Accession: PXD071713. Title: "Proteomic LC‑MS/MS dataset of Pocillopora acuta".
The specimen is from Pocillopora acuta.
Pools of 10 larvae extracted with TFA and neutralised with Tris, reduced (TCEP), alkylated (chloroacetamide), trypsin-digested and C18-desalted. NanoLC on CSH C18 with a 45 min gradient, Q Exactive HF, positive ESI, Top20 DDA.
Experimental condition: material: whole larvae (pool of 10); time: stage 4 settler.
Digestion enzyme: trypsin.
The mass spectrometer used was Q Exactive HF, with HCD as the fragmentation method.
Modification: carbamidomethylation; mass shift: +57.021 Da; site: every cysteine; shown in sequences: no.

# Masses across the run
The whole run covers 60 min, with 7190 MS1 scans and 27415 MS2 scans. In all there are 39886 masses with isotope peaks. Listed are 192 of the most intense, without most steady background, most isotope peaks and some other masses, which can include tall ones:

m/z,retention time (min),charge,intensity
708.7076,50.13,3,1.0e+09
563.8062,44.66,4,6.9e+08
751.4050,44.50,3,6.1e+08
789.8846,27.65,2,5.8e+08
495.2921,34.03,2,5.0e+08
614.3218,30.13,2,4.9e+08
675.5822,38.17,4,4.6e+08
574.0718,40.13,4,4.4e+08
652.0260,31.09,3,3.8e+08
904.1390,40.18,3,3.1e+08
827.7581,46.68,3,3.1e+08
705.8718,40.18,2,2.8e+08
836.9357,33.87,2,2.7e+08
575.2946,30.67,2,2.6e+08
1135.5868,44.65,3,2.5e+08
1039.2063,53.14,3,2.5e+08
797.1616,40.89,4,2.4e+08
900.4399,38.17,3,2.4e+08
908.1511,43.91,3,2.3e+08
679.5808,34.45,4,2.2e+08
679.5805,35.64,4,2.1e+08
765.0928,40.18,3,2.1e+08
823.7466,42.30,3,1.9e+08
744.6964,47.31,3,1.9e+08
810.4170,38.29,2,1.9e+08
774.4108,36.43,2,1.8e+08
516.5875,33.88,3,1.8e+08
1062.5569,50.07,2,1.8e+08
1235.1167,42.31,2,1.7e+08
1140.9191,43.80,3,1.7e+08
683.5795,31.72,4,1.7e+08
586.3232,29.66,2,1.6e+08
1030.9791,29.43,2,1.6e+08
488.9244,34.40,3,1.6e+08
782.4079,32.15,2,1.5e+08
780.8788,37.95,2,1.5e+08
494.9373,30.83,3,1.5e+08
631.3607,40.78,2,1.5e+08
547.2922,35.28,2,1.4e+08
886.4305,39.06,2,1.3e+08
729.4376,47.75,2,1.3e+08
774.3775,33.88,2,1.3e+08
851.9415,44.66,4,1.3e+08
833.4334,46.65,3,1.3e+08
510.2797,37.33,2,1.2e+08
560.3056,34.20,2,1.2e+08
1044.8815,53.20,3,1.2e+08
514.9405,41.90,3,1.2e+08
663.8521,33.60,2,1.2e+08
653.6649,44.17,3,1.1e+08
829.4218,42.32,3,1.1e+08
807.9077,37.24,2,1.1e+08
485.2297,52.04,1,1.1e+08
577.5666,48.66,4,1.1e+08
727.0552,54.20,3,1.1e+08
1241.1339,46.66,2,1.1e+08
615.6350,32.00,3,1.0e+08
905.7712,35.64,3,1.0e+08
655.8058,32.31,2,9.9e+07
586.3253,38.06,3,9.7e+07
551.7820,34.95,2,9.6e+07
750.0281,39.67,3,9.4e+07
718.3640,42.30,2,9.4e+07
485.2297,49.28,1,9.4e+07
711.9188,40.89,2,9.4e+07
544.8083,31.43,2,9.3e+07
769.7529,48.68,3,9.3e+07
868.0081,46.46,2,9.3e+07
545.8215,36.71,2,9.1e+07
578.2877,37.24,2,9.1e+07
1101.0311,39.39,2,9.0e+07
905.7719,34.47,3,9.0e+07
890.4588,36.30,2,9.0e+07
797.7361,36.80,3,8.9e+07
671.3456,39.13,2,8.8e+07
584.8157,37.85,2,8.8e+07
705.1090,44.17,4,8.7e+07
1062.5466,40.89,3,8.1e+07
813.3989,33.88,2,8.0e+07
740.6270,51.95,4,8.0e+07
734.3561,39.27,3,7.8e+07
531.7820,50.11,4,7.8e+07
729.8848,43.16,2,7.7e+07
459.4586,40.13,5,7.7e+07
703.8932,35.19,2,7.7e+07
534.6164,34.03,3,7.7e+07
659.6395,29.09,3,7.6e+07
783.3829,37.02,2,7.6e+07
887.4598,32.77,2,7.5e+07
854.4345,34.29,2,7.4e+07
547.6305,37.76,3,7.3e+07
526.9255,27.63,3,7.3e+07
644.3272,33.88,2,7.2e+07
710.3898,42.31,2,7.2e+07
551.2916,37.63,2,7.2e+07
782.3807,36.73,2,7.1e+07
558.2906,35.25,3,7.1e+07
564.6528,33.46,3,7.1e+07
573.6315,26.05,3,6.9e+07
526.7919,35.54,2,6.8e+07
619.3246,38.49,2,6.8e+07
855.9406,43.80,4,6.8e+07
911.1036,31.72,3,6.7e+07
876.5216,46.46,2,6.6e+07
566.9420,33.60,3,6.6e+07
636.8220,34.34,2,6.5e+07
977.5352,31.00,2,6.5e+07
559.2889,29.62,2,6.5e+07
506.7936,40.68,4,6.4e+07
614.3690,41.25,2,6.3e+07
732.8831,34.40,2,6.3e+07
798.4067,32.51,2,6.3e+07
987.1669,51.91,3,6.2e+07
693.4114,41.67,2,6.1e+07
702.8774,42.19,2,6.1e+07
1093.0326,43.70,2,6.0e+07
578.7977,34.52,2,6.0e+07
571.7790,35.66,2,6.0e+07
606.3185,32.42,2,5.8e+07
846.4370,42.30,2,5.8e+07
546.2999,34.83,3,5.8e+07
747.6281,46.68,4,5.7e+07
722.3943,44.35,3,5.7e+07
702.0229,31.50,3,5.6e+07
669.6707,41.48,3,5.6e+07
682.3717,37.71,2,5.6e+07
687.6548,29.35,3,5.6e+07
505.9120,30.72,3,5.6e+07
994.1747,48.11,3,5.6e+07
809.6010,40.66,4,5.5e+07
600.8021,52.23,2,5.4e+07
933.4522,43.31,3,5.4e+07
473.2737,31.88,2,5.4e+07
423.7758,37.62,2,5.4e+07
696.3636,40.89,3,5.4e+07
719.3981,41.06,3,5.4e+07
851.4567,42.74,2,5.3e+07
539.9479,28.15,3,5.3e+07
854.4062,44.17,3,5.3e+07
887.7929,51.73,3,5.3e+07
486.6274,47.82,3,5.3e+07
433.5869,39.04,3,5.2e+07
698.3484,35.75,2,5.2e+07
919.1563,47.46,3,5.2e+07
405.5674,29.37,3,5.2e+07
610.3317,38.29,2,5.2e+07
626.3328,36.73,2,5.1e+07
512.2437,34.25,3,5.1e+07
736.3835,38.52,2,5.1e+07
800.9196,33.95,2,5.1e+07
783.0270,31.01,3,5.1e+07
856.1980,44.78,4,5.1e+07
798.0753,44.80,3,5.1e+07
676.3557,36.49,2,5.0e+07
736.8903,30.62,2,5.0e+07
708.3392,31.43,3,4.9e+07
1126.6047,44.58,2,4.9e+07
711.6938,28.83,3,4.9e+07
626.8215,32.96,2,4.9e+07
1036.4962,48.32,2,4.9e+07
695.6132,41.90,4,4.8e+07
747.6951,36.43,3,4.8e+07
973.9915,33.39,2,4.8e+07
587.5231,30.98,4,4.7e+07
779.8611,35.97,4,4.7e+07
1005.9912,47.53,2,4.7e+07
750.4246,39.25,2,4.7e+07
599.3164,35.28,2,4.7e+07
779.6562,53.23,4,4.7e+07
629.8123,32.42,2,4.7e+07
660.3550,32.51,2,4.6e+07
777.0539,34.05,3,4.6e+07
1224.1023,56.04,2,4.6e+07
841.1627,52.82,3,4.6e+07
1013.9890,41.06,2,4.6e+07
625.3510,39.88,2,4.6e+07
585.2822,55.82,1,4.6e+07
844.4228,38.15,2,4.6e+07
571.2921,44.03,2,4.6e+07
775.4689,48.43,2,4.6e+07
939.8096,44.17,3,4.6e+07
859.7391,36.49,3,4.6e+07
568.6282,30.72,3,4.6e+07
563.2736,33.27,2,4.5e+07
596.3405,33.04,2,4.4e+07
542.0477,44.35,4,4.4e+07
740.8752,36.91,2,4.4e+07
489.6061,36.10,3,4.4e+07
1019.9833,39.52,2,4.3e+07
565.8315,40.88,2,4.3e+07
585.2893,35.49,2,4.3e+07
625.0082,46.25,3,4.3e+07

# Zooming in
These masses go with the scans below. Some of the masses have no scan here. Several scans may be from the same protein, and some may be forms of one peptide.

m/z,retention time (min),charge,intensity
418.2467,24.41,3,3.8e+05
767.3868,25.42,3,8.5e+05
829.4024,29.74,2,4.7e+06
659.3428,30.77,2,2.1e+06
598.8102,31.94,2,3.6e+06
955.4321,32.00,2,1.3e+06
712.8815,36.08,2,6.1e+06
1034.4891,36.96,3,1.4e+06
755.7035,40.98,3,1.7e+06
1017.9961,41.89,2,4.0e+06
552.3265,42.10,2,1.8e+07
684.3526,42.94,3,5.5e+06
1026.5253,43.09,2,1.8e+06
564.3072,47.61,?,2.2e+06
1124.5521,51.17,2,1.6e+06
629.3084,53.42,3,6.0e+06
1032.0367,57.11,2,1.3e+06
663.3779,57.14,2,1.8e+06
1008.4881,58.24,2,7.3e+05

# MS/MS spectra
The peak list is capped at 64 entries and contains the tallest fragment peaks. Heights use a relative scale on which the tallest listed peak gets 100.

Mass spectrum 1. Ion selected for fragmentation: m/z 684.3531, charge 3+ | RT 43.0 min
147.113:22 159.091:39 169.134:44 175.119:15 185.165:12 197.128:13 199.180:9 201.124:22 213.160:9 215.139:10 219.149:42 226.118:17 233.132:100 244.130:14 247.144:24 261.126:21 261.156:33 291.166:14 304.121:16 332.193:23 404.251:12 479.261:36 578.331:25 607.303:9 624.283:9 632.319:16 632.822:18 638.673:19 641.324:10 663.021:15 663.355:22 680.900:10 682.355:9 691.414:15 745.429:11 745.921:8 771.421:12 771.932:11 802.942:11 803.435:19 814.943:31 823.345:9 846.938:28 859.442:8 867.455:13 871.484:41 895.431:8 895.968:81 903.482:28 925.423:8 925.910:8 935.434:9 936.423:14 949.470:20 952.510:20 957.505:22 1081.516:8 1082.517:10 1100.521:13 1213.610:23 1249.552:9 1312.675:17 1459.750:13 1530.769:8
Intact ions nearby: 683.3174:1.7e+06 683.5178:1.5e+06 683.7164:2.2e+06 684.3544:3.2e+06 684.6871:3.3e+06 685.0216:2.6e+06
Assignments: y1 at 147.113, b2-CH4SO at 197.128, a2 at 233.132, y2-NH3 at 244.130, b2 at 261.126, y2 at 261.156, y3 at 332.193, y4 at 479.261, y5 at 578.331, b11 2+ at 624.283, prec-CH4SO 3+ at 663.021, prec-CH4SO 3+ M+1 at 663.355, y12 2+ at 680.900, y6 at 691.414, y13 2+ at 745.429, y14 2+ at 802.942, y15 2+ at 867.455, y17 2+ at 952.510, b10-CH4SO at 1082.517
Candidate: M(ox)LGEDELRDATLLVFANK, 99%

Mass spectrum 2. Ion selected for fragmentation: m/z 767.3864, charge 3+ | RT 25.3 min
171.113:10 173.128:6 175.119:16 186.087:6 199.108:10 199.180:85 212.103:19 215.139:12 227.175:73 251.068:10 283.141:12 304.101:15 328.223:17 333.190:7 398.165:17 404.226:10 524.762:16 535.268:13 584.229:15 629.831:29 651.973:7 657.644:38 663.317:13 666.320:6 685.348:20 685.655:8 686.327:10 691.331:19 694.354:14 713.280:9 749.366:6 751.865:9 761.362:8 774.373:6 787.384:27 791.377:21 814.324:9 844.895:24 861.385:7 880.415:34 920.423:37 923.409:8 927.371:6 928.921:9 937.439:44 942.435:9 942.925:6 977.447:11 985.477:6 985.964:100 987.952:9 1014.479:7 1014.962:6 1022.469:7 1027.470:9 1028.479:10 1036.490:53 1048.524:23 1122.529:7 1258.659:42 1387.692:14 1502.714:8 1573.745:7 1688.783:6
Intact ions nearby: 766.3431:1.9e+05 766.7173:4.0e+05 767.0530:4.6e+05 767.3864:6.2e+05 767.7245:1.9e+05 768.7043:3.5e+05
Assignments: TP-CO internal at 171.113, y1 at 175.119, NA internal at 186.087, TP internal at 199.108, a2 at 199.180, PN internal at 212.103, IT internal at 215.139, b2 at 227.175, PNA internal at 283.141, b3 at 328.223, y3 at 333.190, PNAD internal at 398.165, y4 at 404.226, y9 2+ at 524.762, y5 at 535.268, PNADAD internal at 584.229, y11 2+ at 629.831, y18 3+ at 657.644, y6 at 663.317, y12-H2O 2+ at 685.348, y19 3+ at 691.331, y12 2+ at 694.354, y13 2+ at 751.865, y14 2+ at 787.384, y7 at 791.377, y15 2+ at 844.895, y16 2+ at 880.415, y8 at 920.423, y17-NH3 2+ at 928.921, y17 2+ at 937.439, y18-NH3 2+ at 977.447, y18 2+ at 985.964, b10-H2O at 1022.469, y19-H2O 2+ at 1027.470, y19 2+ at 1036.490, y9 at 1048.524, y11 at 1258.659, y12 at 1387.692, y13 at 1502.714, y14 at 1573.745, y15 at 1688.783
Candidate: LITPNADADEPIKEQQMAASR selected as M+2, 99%

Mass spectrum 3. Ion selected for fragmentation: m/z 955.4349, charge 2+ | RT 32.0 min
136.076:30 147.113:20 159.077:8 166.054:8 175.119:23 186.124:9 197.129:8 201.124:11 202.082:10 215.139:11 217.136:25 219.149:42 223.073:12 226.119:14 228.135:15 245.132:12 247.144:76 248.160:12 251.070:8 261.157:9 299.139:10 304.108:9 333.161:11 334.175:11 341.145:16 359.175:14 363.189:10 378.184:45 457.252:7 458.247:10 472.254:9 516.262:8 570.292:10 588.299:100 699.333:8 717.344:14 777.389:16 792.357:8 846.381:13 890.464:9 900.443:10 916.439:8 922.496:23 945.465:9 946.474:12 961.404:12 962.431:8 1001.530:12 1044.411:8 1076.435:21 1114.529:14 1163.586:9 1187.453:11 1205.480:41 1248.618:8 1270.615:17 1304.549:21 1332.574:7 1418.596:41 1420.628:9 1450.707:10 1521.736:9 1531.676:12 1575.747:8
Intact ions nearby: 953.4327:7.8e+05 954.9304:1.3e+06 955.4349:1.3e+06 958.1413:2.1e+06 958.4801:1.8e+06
Assignments: y1 at 147.113, MI-CO internal at 217.136, a2 at 219.149, PQ internal at 226.119, IN internal at 228.135, MI internal at 245.132, b2 at 247.144, y2 at 248.160, PQD internal at 341.145, MIN internal at 359.175, y3 at 363.189, b3 at 378.184, y5-H2O at 570.292, y5 at 588.299, y6-H2O at 699.333, y6 at 717.344, y7 at 846.381, y8 at 961.404, y9 at 1076.435, y10 at 1205.480, y11 at 1304.549, y13 at 1531.676
Candidate: FVMINVEDDEEPQDTK selected as M+1, 99%

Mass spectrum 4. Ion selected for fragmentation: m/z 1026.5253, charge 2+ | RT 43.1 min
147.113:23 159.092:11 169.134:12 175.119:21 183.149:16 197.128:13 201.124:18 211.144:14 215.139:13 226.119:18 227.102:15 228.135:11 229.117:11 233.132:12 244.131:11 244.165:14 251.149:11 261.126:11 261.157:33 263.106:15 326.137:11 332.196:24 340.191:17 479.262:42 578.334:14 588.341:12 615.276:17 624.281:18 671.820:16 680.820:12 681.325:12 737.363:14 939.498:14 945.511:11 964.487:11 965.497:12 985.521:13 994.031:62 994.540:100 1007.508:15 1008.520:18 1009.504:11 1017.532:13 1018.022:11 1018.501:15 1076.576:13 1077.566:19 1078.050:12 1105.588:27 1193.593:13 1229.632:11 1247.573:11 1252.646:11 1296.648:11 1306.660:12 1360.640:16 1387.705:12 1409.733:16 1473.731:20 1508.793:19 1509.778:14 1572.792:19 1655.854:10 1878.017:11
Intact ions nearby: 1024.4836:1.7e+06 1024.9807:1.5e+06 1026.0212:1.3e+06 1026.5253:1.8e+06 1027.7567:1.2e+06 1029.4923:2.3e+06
Assignments: y1 at 147.113, b2-CH4SO at 197.128, a2 at 233.132, y2-NH3 at 244.131, b2 at 261.126, y2 at 261.157, y3 at 332.196, y4 at 479.262, y5 at 578.334, b11-H2O 2+ at 615.276, b11 2+ at 624.281, b12-H2O 2+ at 671.820, b12 2+ at 680.820, b12 2+ M+1 at 681.325, b13 2+ at 737.363, prec-CH4SO 2+ at 994.031, prec-CH4SO 2+ M+1 at 994.540, prec-NH3 2+ at 1017.532, b11 at 1247.573, b12-CH4SO at 1296.648, b12 at 1360.640, b13-CH4SO at 1409.733, b13 at 1473.731, b14-CH4SO at 1508.793, b14 at 1572.792
Candidate: M(ox)LGEDELRDATLLVFANK selected as M+1, 90%

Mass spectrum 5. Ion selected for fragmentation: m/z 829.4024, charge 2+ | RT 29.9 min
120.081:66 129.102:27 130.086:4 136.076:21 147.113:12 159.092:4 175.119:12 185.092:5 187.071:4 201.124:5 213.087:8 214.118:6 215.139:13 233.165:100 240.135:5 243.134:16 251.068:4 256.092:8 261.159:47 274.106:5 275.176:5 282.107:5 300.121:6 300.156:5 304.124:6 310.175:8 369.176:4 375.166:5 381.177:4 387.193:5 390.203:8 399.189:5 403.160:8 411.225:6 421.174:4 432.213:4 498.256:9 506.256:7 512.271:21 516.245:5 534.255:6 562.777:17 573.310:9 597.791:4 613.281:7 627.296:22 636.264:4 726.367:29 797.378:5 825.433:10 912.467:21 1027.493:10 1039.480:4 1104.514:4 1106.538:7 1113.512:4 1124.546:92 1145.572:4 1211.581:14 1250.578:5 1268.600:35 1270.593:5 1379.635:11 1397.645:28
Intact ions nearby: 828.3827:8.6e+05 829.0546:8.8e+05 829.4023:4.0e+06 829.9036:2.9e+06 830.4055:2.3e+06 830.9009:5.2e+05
Assignments: imm. F at 120.081, y1-H2O at 129.102, y1-NH3 at 130.086, imm. Y at 136.076, y1 at 147.113, SP internal at 185.092, EG internal at 187.071, PD internal at 213.087, LE-CO internal at 215.139, a2 at 233.165, LE internal at 243.134, b2 at 261.159, SPD-H2O internal at 282.107, SPD internal at 300.121, LEG internal at 300.156, y2 at 310.175, b3 at 390.203, PDSV internal at 399.189, y3 at 411.225, PDSVV internal at 498.256, y4 at 512.271, b5-H2O at 516.245, b5 at 534.255, y10 2+ at 562.777, PDSVVD internal at 613.281, y5 at 627.296, y6 at 726.367, y7 at 825.433, y8 at 912.467, y9 at 1027.493, y10-H2O at 1106.538, y10 at 1124.546, y11 at 1211.581, y12-H2O at 1250.578, y12 at 1268.600, y13-H2O at 1379.635, y13 at 1397.645
Candidate: FLEGSPDSVVDTTYK, 99%

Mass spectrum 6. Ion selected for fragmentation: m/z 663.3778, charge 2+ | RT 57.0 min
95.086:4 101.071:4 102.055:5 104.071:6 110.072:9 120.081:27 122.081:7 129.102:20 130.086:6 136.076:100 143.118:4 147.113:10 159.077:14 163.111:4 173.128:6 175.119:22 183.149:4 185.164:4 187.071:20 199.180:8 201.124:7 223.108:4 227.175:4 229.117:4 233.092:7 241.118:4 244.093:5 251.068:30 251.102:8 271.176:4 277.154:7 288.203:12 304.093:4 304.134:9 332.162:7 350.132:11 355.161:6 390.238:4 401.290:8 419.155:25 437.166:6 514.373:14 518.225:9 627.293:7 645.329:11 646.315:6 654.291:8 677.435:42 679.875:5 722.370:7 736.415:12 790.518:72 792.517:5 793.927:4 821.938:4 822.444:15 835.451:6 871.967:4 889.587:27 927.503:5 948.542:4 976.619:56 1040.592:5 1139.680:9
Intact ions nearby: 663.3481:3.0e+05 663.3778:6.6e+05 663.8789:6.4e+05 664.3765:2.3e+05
Assignments: imm. Y at 136.076, a2 at 159.077, y1 at 175.119, b2 at 187.071, LL-CO internal at 199.180, YS-CO internal at 223.108, LL internal at 227.175, YS-H2O internal at 233.092, YS internal at 251.102, y2-NH3 at 271.176, IY internal at 277.154, y2 at 288.203, b3 at 350.132, IYL internal at 390.238, y3 at 401.290, b4-H2O at 419.155, b4 at 437.166, y4 at 514.373, b5-H2O at 518.225, y5 at 677.435, y6 at 790.518, y7 at 889.587, y8 at 976.619, y9 at 1139.680
Candidate: DAYSVIYLLLR, 99%

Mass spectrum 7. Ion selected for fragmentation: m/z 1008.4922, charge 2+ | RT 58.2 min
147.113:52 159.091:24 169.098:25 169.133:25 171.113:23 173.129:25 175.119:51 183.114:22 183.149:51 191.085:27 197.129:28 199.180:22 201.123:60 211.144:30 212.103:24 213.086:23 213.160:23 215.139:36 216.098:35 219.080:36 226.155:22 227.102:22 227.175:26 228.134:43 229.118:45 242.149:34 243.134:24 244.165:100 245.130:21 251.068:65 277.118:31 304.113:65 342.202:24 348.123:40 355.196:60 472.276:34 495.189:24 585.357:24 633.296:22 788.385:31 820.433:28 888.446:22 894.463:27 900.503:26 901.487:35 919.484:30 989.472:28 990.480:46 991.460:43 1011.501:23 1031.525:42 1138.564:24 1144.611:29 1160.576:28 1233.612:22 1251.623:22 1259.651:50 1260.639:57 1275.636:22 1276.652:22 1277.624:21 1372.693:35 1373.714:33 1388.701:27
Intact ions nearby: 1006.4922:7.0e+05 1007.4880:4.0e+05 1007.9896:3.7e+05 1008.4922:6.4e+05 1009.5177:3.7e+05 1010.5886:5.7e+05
Assignments: nothing assigned
Candidate: unknown

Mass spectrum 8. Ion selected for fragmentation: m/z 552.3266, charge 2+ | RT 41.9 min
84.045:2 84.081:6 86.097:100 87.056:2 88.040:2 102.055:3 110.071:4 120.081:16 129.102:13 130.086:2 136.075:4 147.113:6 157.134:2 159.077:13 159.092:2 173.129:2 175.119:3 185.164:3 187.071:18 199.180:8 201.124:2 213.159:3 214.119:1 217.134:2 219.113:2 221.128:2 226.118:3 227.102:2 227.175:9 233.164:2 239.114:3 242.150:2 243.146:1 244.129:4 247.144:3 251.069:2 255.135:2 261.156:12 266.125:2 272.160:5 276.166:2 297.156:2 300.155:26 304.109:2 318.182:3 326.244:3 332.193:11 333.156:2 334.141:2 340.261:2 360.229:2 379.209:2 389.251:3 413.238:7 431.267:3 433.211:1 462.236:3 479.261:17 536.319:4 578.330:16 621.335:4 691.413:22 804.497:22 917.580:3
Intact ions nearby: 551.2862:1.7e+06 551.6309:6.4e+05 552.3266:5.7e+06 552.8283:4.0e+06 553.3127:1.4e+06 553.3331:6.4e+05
Assignments: imm. K-NH3 at 84.081, imm. L/I at 86.097, imm. N at 87.056, a1 at 88.040, imm. F at 120.081, y1-H2O at 129.102, y1-NH3 at 130.086, y1 at 147.113, a2 at 159.077, LV-CO internal at 185.164, b2 at 187.071, IL-CO internal at 199.180, LV internal at 213.159, FA internal at 219.113, IL internal at 227.175, y2-H2O at 243.146, y2-NH3 at 244.129, VF internal at 247.144, y2 at 261.156, a3 at 272.160, b3 at 300.155, VFA internal at 318.182, LLV internal at 326.244, y3 at 332.193, FAN internal at 333.156, ILL internal at 340.261, LVF internal at 360.229, b4 at 413.238, LVFA internal at 431.267, y4-NH3 at 462.236, y4 at 479.261, y5 at 578.330, y6 at 691.413, y7 at 804.497, y8 at 917.580
Candidate: DAILLVFANK, 99%

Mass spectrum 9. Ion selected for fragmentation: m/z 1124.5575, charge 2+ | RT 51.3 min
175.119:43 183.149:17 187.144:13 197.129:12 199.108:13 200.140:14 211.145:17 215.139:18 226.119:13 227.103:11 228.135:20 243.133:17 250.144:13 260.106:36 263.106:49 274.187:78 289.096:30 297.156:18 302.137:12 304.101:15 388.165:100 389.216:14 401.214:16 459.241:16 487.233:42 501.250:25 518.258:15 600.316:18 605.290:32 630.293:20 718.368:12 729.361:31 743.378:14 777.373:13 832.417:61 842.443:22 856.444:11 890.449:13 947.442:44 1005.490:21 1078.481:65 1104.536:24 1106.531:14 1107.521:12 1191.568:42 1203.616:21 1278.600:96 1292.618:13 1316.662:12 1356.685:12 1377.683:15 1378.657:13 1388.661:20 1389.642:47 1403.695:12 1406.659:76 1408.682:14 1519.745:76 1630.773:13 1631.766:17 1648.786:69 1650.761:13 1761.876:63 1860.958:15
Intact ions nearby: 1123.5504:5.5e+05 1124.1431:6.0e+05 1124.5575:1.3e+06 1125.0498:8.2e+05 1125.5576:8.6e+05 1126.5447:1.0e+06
Assignments: y1 at 175.119, QV-CO internal at 200.140, LE-CO internal at 215.139, QV internal at 228.135, LE internal at 243.133, b2 at 260.106, y2 at 274.187, CQ internal at 289.096, b3 at 388.165, y3 at 389.216, a4 at 459.241, b4 at 487.233, CQVL internal at 501.250, y4 at 518.258, b5 at 600.316, y5 at 605.290, y6 at 718.368, b6 at 729.361, y7 at 832.417, b7 at 842.443, y8 at 947.442, y9 at 1078.481, y10 at 1191.568, y11 at 1278.600, y12-NH3 at 1389.642, y12 at 1406.659, y13 at 1519.745, y14-H2O at 1630.773, y14-NH3 at 1631.766, y14 at 1648.786, y15 at 1761.876
Candidate: VCQVLELQSLMDNLSEDVR, 90%

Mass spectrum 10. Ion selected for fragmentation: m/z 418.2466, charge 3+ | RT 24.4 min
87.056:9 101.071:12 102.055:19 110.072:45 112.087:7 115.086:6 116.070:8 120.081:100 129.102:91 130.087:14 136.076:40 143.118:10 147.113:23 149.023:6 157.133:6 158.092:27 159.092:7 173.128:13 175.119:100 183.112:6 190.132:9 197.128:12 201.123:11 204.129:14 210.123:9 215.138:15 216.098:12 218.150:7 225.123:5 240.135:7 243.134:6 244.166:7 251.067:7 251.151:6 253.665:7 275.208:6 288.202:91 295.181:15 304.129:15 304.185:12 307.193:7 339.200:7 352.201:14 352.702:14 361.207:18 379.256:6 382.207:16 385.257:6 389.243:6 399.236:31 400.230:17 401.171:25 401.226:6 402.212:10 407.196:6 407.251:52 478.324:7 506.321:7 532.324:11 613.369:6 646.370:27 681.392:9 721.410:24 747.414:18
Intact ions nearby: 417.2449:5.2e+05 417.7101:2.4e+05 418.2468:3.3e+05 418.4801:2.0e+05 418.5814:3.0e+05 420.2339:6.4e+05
Assignments: imm. N at 87.056, imm. H at 110.072, imm. R-NH3 at 112.087, imm. F at 120.081, y1-NH3 at 158.092, VT-CO internal at 173.128, y1 at 175.119, VT-H2O internal at 183.112, VT internal at 201.123, b3 2+ at 204.129, y3 2+ at 210.123, TN internal at 216.098, LH internal at 251.151, b4 2+ at 253.665, b5-H2O 2+ at 295.181, b5 2+ at 304.185, b6-H2O 2+ at 352.201, b6 2+ at 361.207, a3 at 379.256, b3-H2O at 389.243, y3-H2O at 401.226, y3-NH3 at 402.212, b3 at 407.251, a4 at 478.324, b4 at 506.321, y4 at 532.324, y5 at 646.370, b6 at 721.410, y6 at 747.414
Candidate: RLHVTNIPFR, 99%

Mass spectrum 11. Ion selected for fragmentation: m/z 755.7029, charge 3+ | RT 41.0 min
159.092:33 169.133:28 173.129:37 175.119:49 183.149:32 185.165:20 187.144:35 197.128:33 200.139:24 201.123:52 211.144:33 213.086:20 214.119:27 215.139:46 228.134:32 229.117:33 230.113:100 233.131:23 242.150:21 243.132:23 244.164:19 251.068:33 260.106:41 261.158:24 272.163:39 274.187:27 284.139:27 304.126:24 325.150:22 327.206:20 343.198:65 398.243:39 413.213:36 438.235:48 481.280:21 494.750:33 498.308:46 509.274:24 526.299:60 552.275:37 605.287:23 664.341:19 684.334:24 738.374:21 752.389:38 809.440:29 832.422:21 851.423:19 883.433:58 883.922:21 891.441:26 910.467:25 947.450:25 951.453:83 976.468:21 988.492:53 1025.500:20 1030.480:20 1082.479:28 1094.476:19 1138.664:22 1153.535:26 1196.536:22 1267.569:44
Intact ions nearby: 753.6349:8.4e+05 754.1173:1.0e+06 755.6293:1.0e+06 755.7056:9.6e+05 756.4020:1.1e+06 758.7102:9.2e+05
Assignments: y1 at 175.119, b2 at 260.106, y2 at 274.187, y5 at 605.287, y7 at 832.422, y8 at 947.450, y9-CH4SO at 1030.480, y9 at 1094.476
Candidate: VCQVLELQSLM(ox)DNLSEDVR selected as M+1, 85%

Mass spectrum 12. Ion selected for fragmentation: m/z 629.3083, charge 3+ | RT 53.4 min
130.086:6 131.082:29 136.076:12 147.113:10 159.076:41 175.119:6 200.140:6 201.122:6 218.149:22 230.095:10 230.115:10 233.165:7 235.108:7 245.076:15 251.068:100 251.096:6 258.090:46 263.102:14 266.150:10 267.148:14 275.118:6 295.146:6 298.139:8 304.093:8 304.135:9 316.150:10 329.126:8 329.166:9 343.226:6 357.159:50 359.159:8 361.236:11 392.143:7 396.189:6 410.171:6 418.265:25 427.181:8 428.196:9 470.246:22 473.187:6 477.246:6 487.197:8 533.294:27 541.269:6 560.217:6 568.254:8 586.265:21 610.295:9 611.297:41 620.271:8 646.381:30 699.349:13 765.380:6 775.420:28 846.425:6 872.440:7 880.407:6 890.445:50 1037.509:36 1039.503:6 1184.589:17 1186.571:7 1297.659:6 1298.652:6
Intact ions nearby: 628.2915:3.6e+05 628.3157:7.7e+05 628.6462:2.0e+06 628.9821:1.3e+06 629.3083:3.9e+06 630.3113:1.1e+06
Assignments: y1-NH3 at 130.086, imm. Y at 136.076, y1 at 147.113, b5-H2O at 568.254, b5 at 586.265, b6 at 699.349, b9 at 1039.503, b10 at 1186.571
Candidate: DVLEELPDQFIEYM(ox)K selected as M+1, 30%

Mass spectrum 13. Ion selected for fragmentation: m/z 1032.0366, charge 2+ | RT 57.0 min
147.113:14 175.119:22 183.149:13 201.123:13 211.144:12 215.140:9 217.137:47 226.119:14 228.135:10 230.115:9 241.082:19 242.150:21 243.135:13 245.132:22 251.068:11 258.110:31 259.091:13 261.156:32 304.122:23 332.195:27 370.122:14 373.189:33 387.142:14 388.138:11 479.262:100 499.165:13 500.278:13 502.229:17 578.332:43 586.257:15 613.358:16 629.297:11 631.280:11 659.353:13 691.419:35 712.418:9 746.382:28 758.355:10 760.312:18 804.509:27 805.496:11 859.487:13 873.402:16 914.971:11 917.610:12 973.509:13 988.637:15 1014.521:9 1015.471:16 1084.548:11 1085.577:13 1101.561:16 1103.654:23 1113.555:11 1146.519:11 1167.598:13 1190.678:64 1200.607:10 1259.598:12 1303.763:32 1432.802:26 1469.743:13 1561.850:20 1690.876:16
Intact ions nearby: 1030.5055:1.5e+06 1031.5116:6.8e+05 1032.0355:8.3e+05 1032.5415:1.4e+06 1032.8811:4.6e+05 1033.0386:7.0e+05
Against scan 8, this peptide measures about 959.42 Da heavier. Recurring here: scan 8's y1, y2, y3, y4, y5, y6 and y7. Shifted by that mass: scan 8's b3 to 1259.598 (b11 here).
Assignments: y1 at 147.113, LS internal at 201.123, EL-CO internal at 215.140, a2 at 217.137, QE-CO internal at 230.115, EE-H2O internal at 241.082, LQ internal at 242.150, EL internal at 243.135, b2 at 245.132, QE internal at 258.110, EE internal at 259.091, y2 at 261.156, y3 at 332.195, EEE-H2O internal at 370.122, b3 at 373.189, EEE internal at 388.138, y4 at 479.262, b4 at 502.229, y5 at 578.332, b5 at 631.280, y6 at 691.419, b6 at 760.312, y7 at 804.509, b7 at 873.402, y9 at 988.637, y10 at 1103.654, b10 at 1146.519, y11 at 1190.678, b11 at 1259.598, y12 at 1303.763, y13 at 1432.802, y14 at 1561.850, y15 at 1690.876
Candidate: MLQEEELSDAILLVFANK, 99%

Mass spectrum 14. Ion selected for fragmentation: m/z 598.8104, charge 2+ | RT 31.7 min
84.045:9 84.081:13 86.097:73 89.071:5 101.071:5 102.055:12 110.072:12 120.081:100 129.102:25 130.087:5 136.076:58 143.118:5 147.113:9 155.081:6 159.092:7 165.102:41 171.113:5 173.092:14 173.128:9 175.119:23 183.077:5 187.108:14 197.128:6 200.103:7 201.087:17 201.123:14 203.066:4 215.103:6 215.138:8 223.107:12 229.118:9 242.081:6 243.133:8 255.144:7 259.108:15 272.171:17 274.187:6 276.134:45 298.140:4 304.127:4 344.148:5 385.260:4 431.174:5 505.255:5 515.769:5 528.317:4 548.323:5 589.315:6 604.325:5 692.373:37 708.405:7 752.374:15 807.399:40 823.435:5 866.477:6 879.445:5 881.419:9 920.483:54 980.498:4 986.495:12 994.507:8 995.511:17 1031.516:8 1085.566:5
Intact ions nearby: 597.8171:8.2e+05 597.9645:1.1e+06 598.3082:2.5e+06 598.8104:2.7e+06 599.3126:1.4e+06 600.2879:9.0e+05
Assignments: imm. Q-NH3 at 84.045, imm. L/I at 86.097, imm. Q at 101.071, imm. F at 120.081, imm. Y at 136.076, y1 at 175.119, ID-CO internal at 201.123, ID internal at 229.118, y2-NH3 at 255.144, b2-NH3 at 259.108, y2 at 272.171, b2 at 276.134, y3 at 385.260, y9-H2O 2+ at 515.769, y4 at 548.323, y6 at 692.373, y7 at 807.399, y8 at 920.483, y9-NH3 at 1031.516
Candidate: FQIDGSYIPR selected as M+1, 99%

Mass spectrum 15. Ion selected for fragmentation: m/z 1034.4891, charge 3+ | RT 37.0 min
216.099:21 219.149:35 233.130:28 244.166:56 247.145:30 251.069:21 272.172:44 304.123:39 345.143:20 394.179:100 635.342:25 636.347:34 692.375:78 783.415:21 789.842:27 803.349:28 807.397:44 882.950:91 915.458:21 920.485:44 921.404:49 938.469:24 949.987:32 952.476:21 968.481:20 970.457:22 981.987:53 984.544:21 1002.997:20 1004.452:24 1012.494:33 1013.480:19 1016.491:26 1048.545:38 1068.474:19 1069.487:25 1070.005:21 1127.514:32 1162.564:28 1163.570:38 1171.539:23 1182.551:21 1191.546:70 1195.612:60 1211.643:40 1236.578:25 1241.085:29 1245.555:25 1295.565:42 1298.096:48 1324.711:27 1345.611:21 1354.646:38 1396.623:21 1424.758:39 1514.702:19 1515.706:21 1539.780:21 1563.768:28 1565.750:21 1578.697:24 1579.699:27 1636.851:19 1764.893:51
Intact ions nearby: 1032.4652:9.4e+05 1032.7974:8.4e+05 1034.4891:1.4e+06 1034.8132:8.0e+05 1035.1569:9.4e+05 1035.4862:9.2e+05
Assignments: a2 at 219.149, b2 at 247.145, y2 at 272.172, QDT internal at 345.143, b3 at 394.179, y6 at 692.375, y7 at 807.397, y15 2+ at 882.950, y8 at 920.485, y16-H2O 2+ at 938.469, y17-H2O 2+ at 1002.997, y9 at 1048.545, y20-H2O 2+ at 1182.551, y20 2+ at 1191.546, y10 at 1195.612, y21 2+ at 1241.085, y22 2+ at 1298.096, y23 2+ at 1354.646, y12 at 1424.758, y13 at 1539.780, y15 at 1764.893
Candidate: FVM(ox)INVEDDEEPQDTKFQIDGSYIPR, 99%

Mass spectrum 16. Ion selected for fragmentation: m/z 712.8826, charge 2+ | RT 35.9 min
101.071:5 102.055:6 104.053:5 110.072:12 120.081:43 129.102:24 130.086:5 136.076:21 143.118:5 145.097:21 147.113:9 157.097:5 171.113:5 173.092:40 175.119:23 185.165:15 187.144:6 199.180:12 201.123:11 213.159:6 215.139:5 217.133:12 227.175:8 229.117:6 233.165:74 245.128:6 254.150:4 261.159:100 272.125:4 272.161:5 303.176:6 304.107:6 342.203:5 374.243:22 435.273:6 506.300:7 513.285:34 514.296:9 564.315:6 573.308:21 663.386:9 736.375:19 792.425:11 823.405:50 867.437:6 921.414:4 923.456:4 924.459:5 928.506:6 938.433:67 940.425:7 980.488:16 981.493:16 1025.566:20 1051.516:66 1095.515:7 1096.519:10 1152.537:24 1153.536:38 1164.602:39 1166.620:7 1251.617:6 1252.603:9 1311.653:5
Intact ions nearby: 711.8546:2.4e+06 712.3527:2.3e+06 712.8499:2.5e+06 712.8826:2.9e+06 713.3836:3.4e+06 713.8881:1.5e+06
Assignments: imm. Q at 101.071, imm. F at 120.081, imm. Y at 136.076, y1 at 175.119, IL-CO internal at 199.180, LD-CO internal at 201.123, IL internal at 227.175, LD internal at 229.117, a2 at 233.165, b2 at 261.159, y2 at 303.176, ILD internal at 342.203, b3 at 374.243, y5 at 573.308, y6 at 736.375, y7 at 823.405, y8-NH3 at 921.414, y8 at 938.433, y9 at 1051.516, y10 at 1164.602, y11 at 1311.653
Candidate: IFILDSYGNVQR, 99%

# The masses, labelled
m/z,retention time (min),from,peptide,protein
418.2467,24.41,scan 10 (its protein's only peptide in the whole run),RLHVTNIPFR,RRM domain-containing protein (A0A3M6UMR8) (rests on one peptide)
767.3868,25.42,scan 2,LITPNADADEPIKEQQMAASR selected as M+2,Caprin-1 dimerization domain-containing protein (A0A3M6U7W6)
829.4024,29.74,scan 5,FLEGSPDSVVDTTYK,Caprin-1 dimerization domain-containing protein (A0A3M6U7W6)
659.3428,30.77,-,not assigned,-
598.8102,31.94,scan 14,FQIDGSYIPR selected as M+1,Thioredoxin domain-containing protein 12 (A0A3M6UI01)
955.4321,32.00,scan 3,FVMINVEDDEEPQDTK selected as M+1,Thioredoxin domain-containing protein 12 (A0A3M6UI01)
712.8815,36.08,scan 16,IFILDSYGNVQR,Thioredoxin domain-containing protein 12 (A0A3M6UI01)
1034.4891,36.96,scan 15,FVM(ox)INVEDDEEPQDTKFQIDGSYIPR,Thioredoxin domain-containing protein 12 (A0A3M6UI01)
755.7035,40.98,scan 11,VCQVLELQSLM(ox)DNLSEDVR selected as M+1,Caprin-1 dimerization domain-containing protein (A0A3M6U7W6)
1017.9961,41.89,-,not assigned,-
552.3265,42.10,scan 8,DAILLVFANK,ADP-ribosylation factor (A0AAU9WVJ7)
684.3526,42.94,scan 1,M(ox)LGEDELRDATLLVFANK,a variant or close relative of ADP-ribosylation factor (A0AAU9WVJ7)
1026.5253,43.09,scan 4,M(ox)LGEDELRDATLLVFANK selected as M+1,a variant or close relative of ADP-ribosylation factor (A0AAU9WVJ7)
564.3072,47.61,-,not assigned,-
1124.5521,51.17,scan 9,VCQVLELQSLMDNLSEDVR,Caprin-1 dimerization domain-containing protein (A0A3M6U7W6)
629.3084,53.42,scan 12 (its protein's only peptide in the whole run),DVLEELPDQFIEYM(ox)K selected as M+1 (only a guess),"C2 domain-containing protein (A0A3M6V0C5), if the peptide is right (rests on one peptide)"
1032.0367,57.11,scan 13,MLQEEELSDAILLVFANK,a variant or close relative of ADP-ribosylation factor (A0AAU9WVJ7)
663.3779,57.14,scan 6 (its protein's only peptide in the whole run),DAYSVIYLLLR,Bacterial surface antigen (D15) domain-containing protein (A0A3M6TAH1) (rests on one peptide)
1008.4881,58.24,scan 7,not assigned,-

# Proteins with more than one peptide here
- Scans 1, 4, 8 and 13: 3 peptides of ADP-ribosylation factor (PMEA_00012732, A0AAU9WVJ7, Pocillopora meandrina) or of its close relatives.
- Scans 2, 5, 9 and 11: 3 peptides of Caprin-1 dimerization domain-containing protein (pdam_00002978, A0A3M6U7W6, Pocillopora damicornis). These scans cover residues 105-123, 150-170 and 175-189 of its 389 residues.
- Scans 3, 14, 15 and 16: 4 peptides of Thioredoxin domain-containing protein 12 (pdam_00022794, A0A3M6UI01, Pocillopora damicornis). These scans cover residues 114-151 of its 193 residues.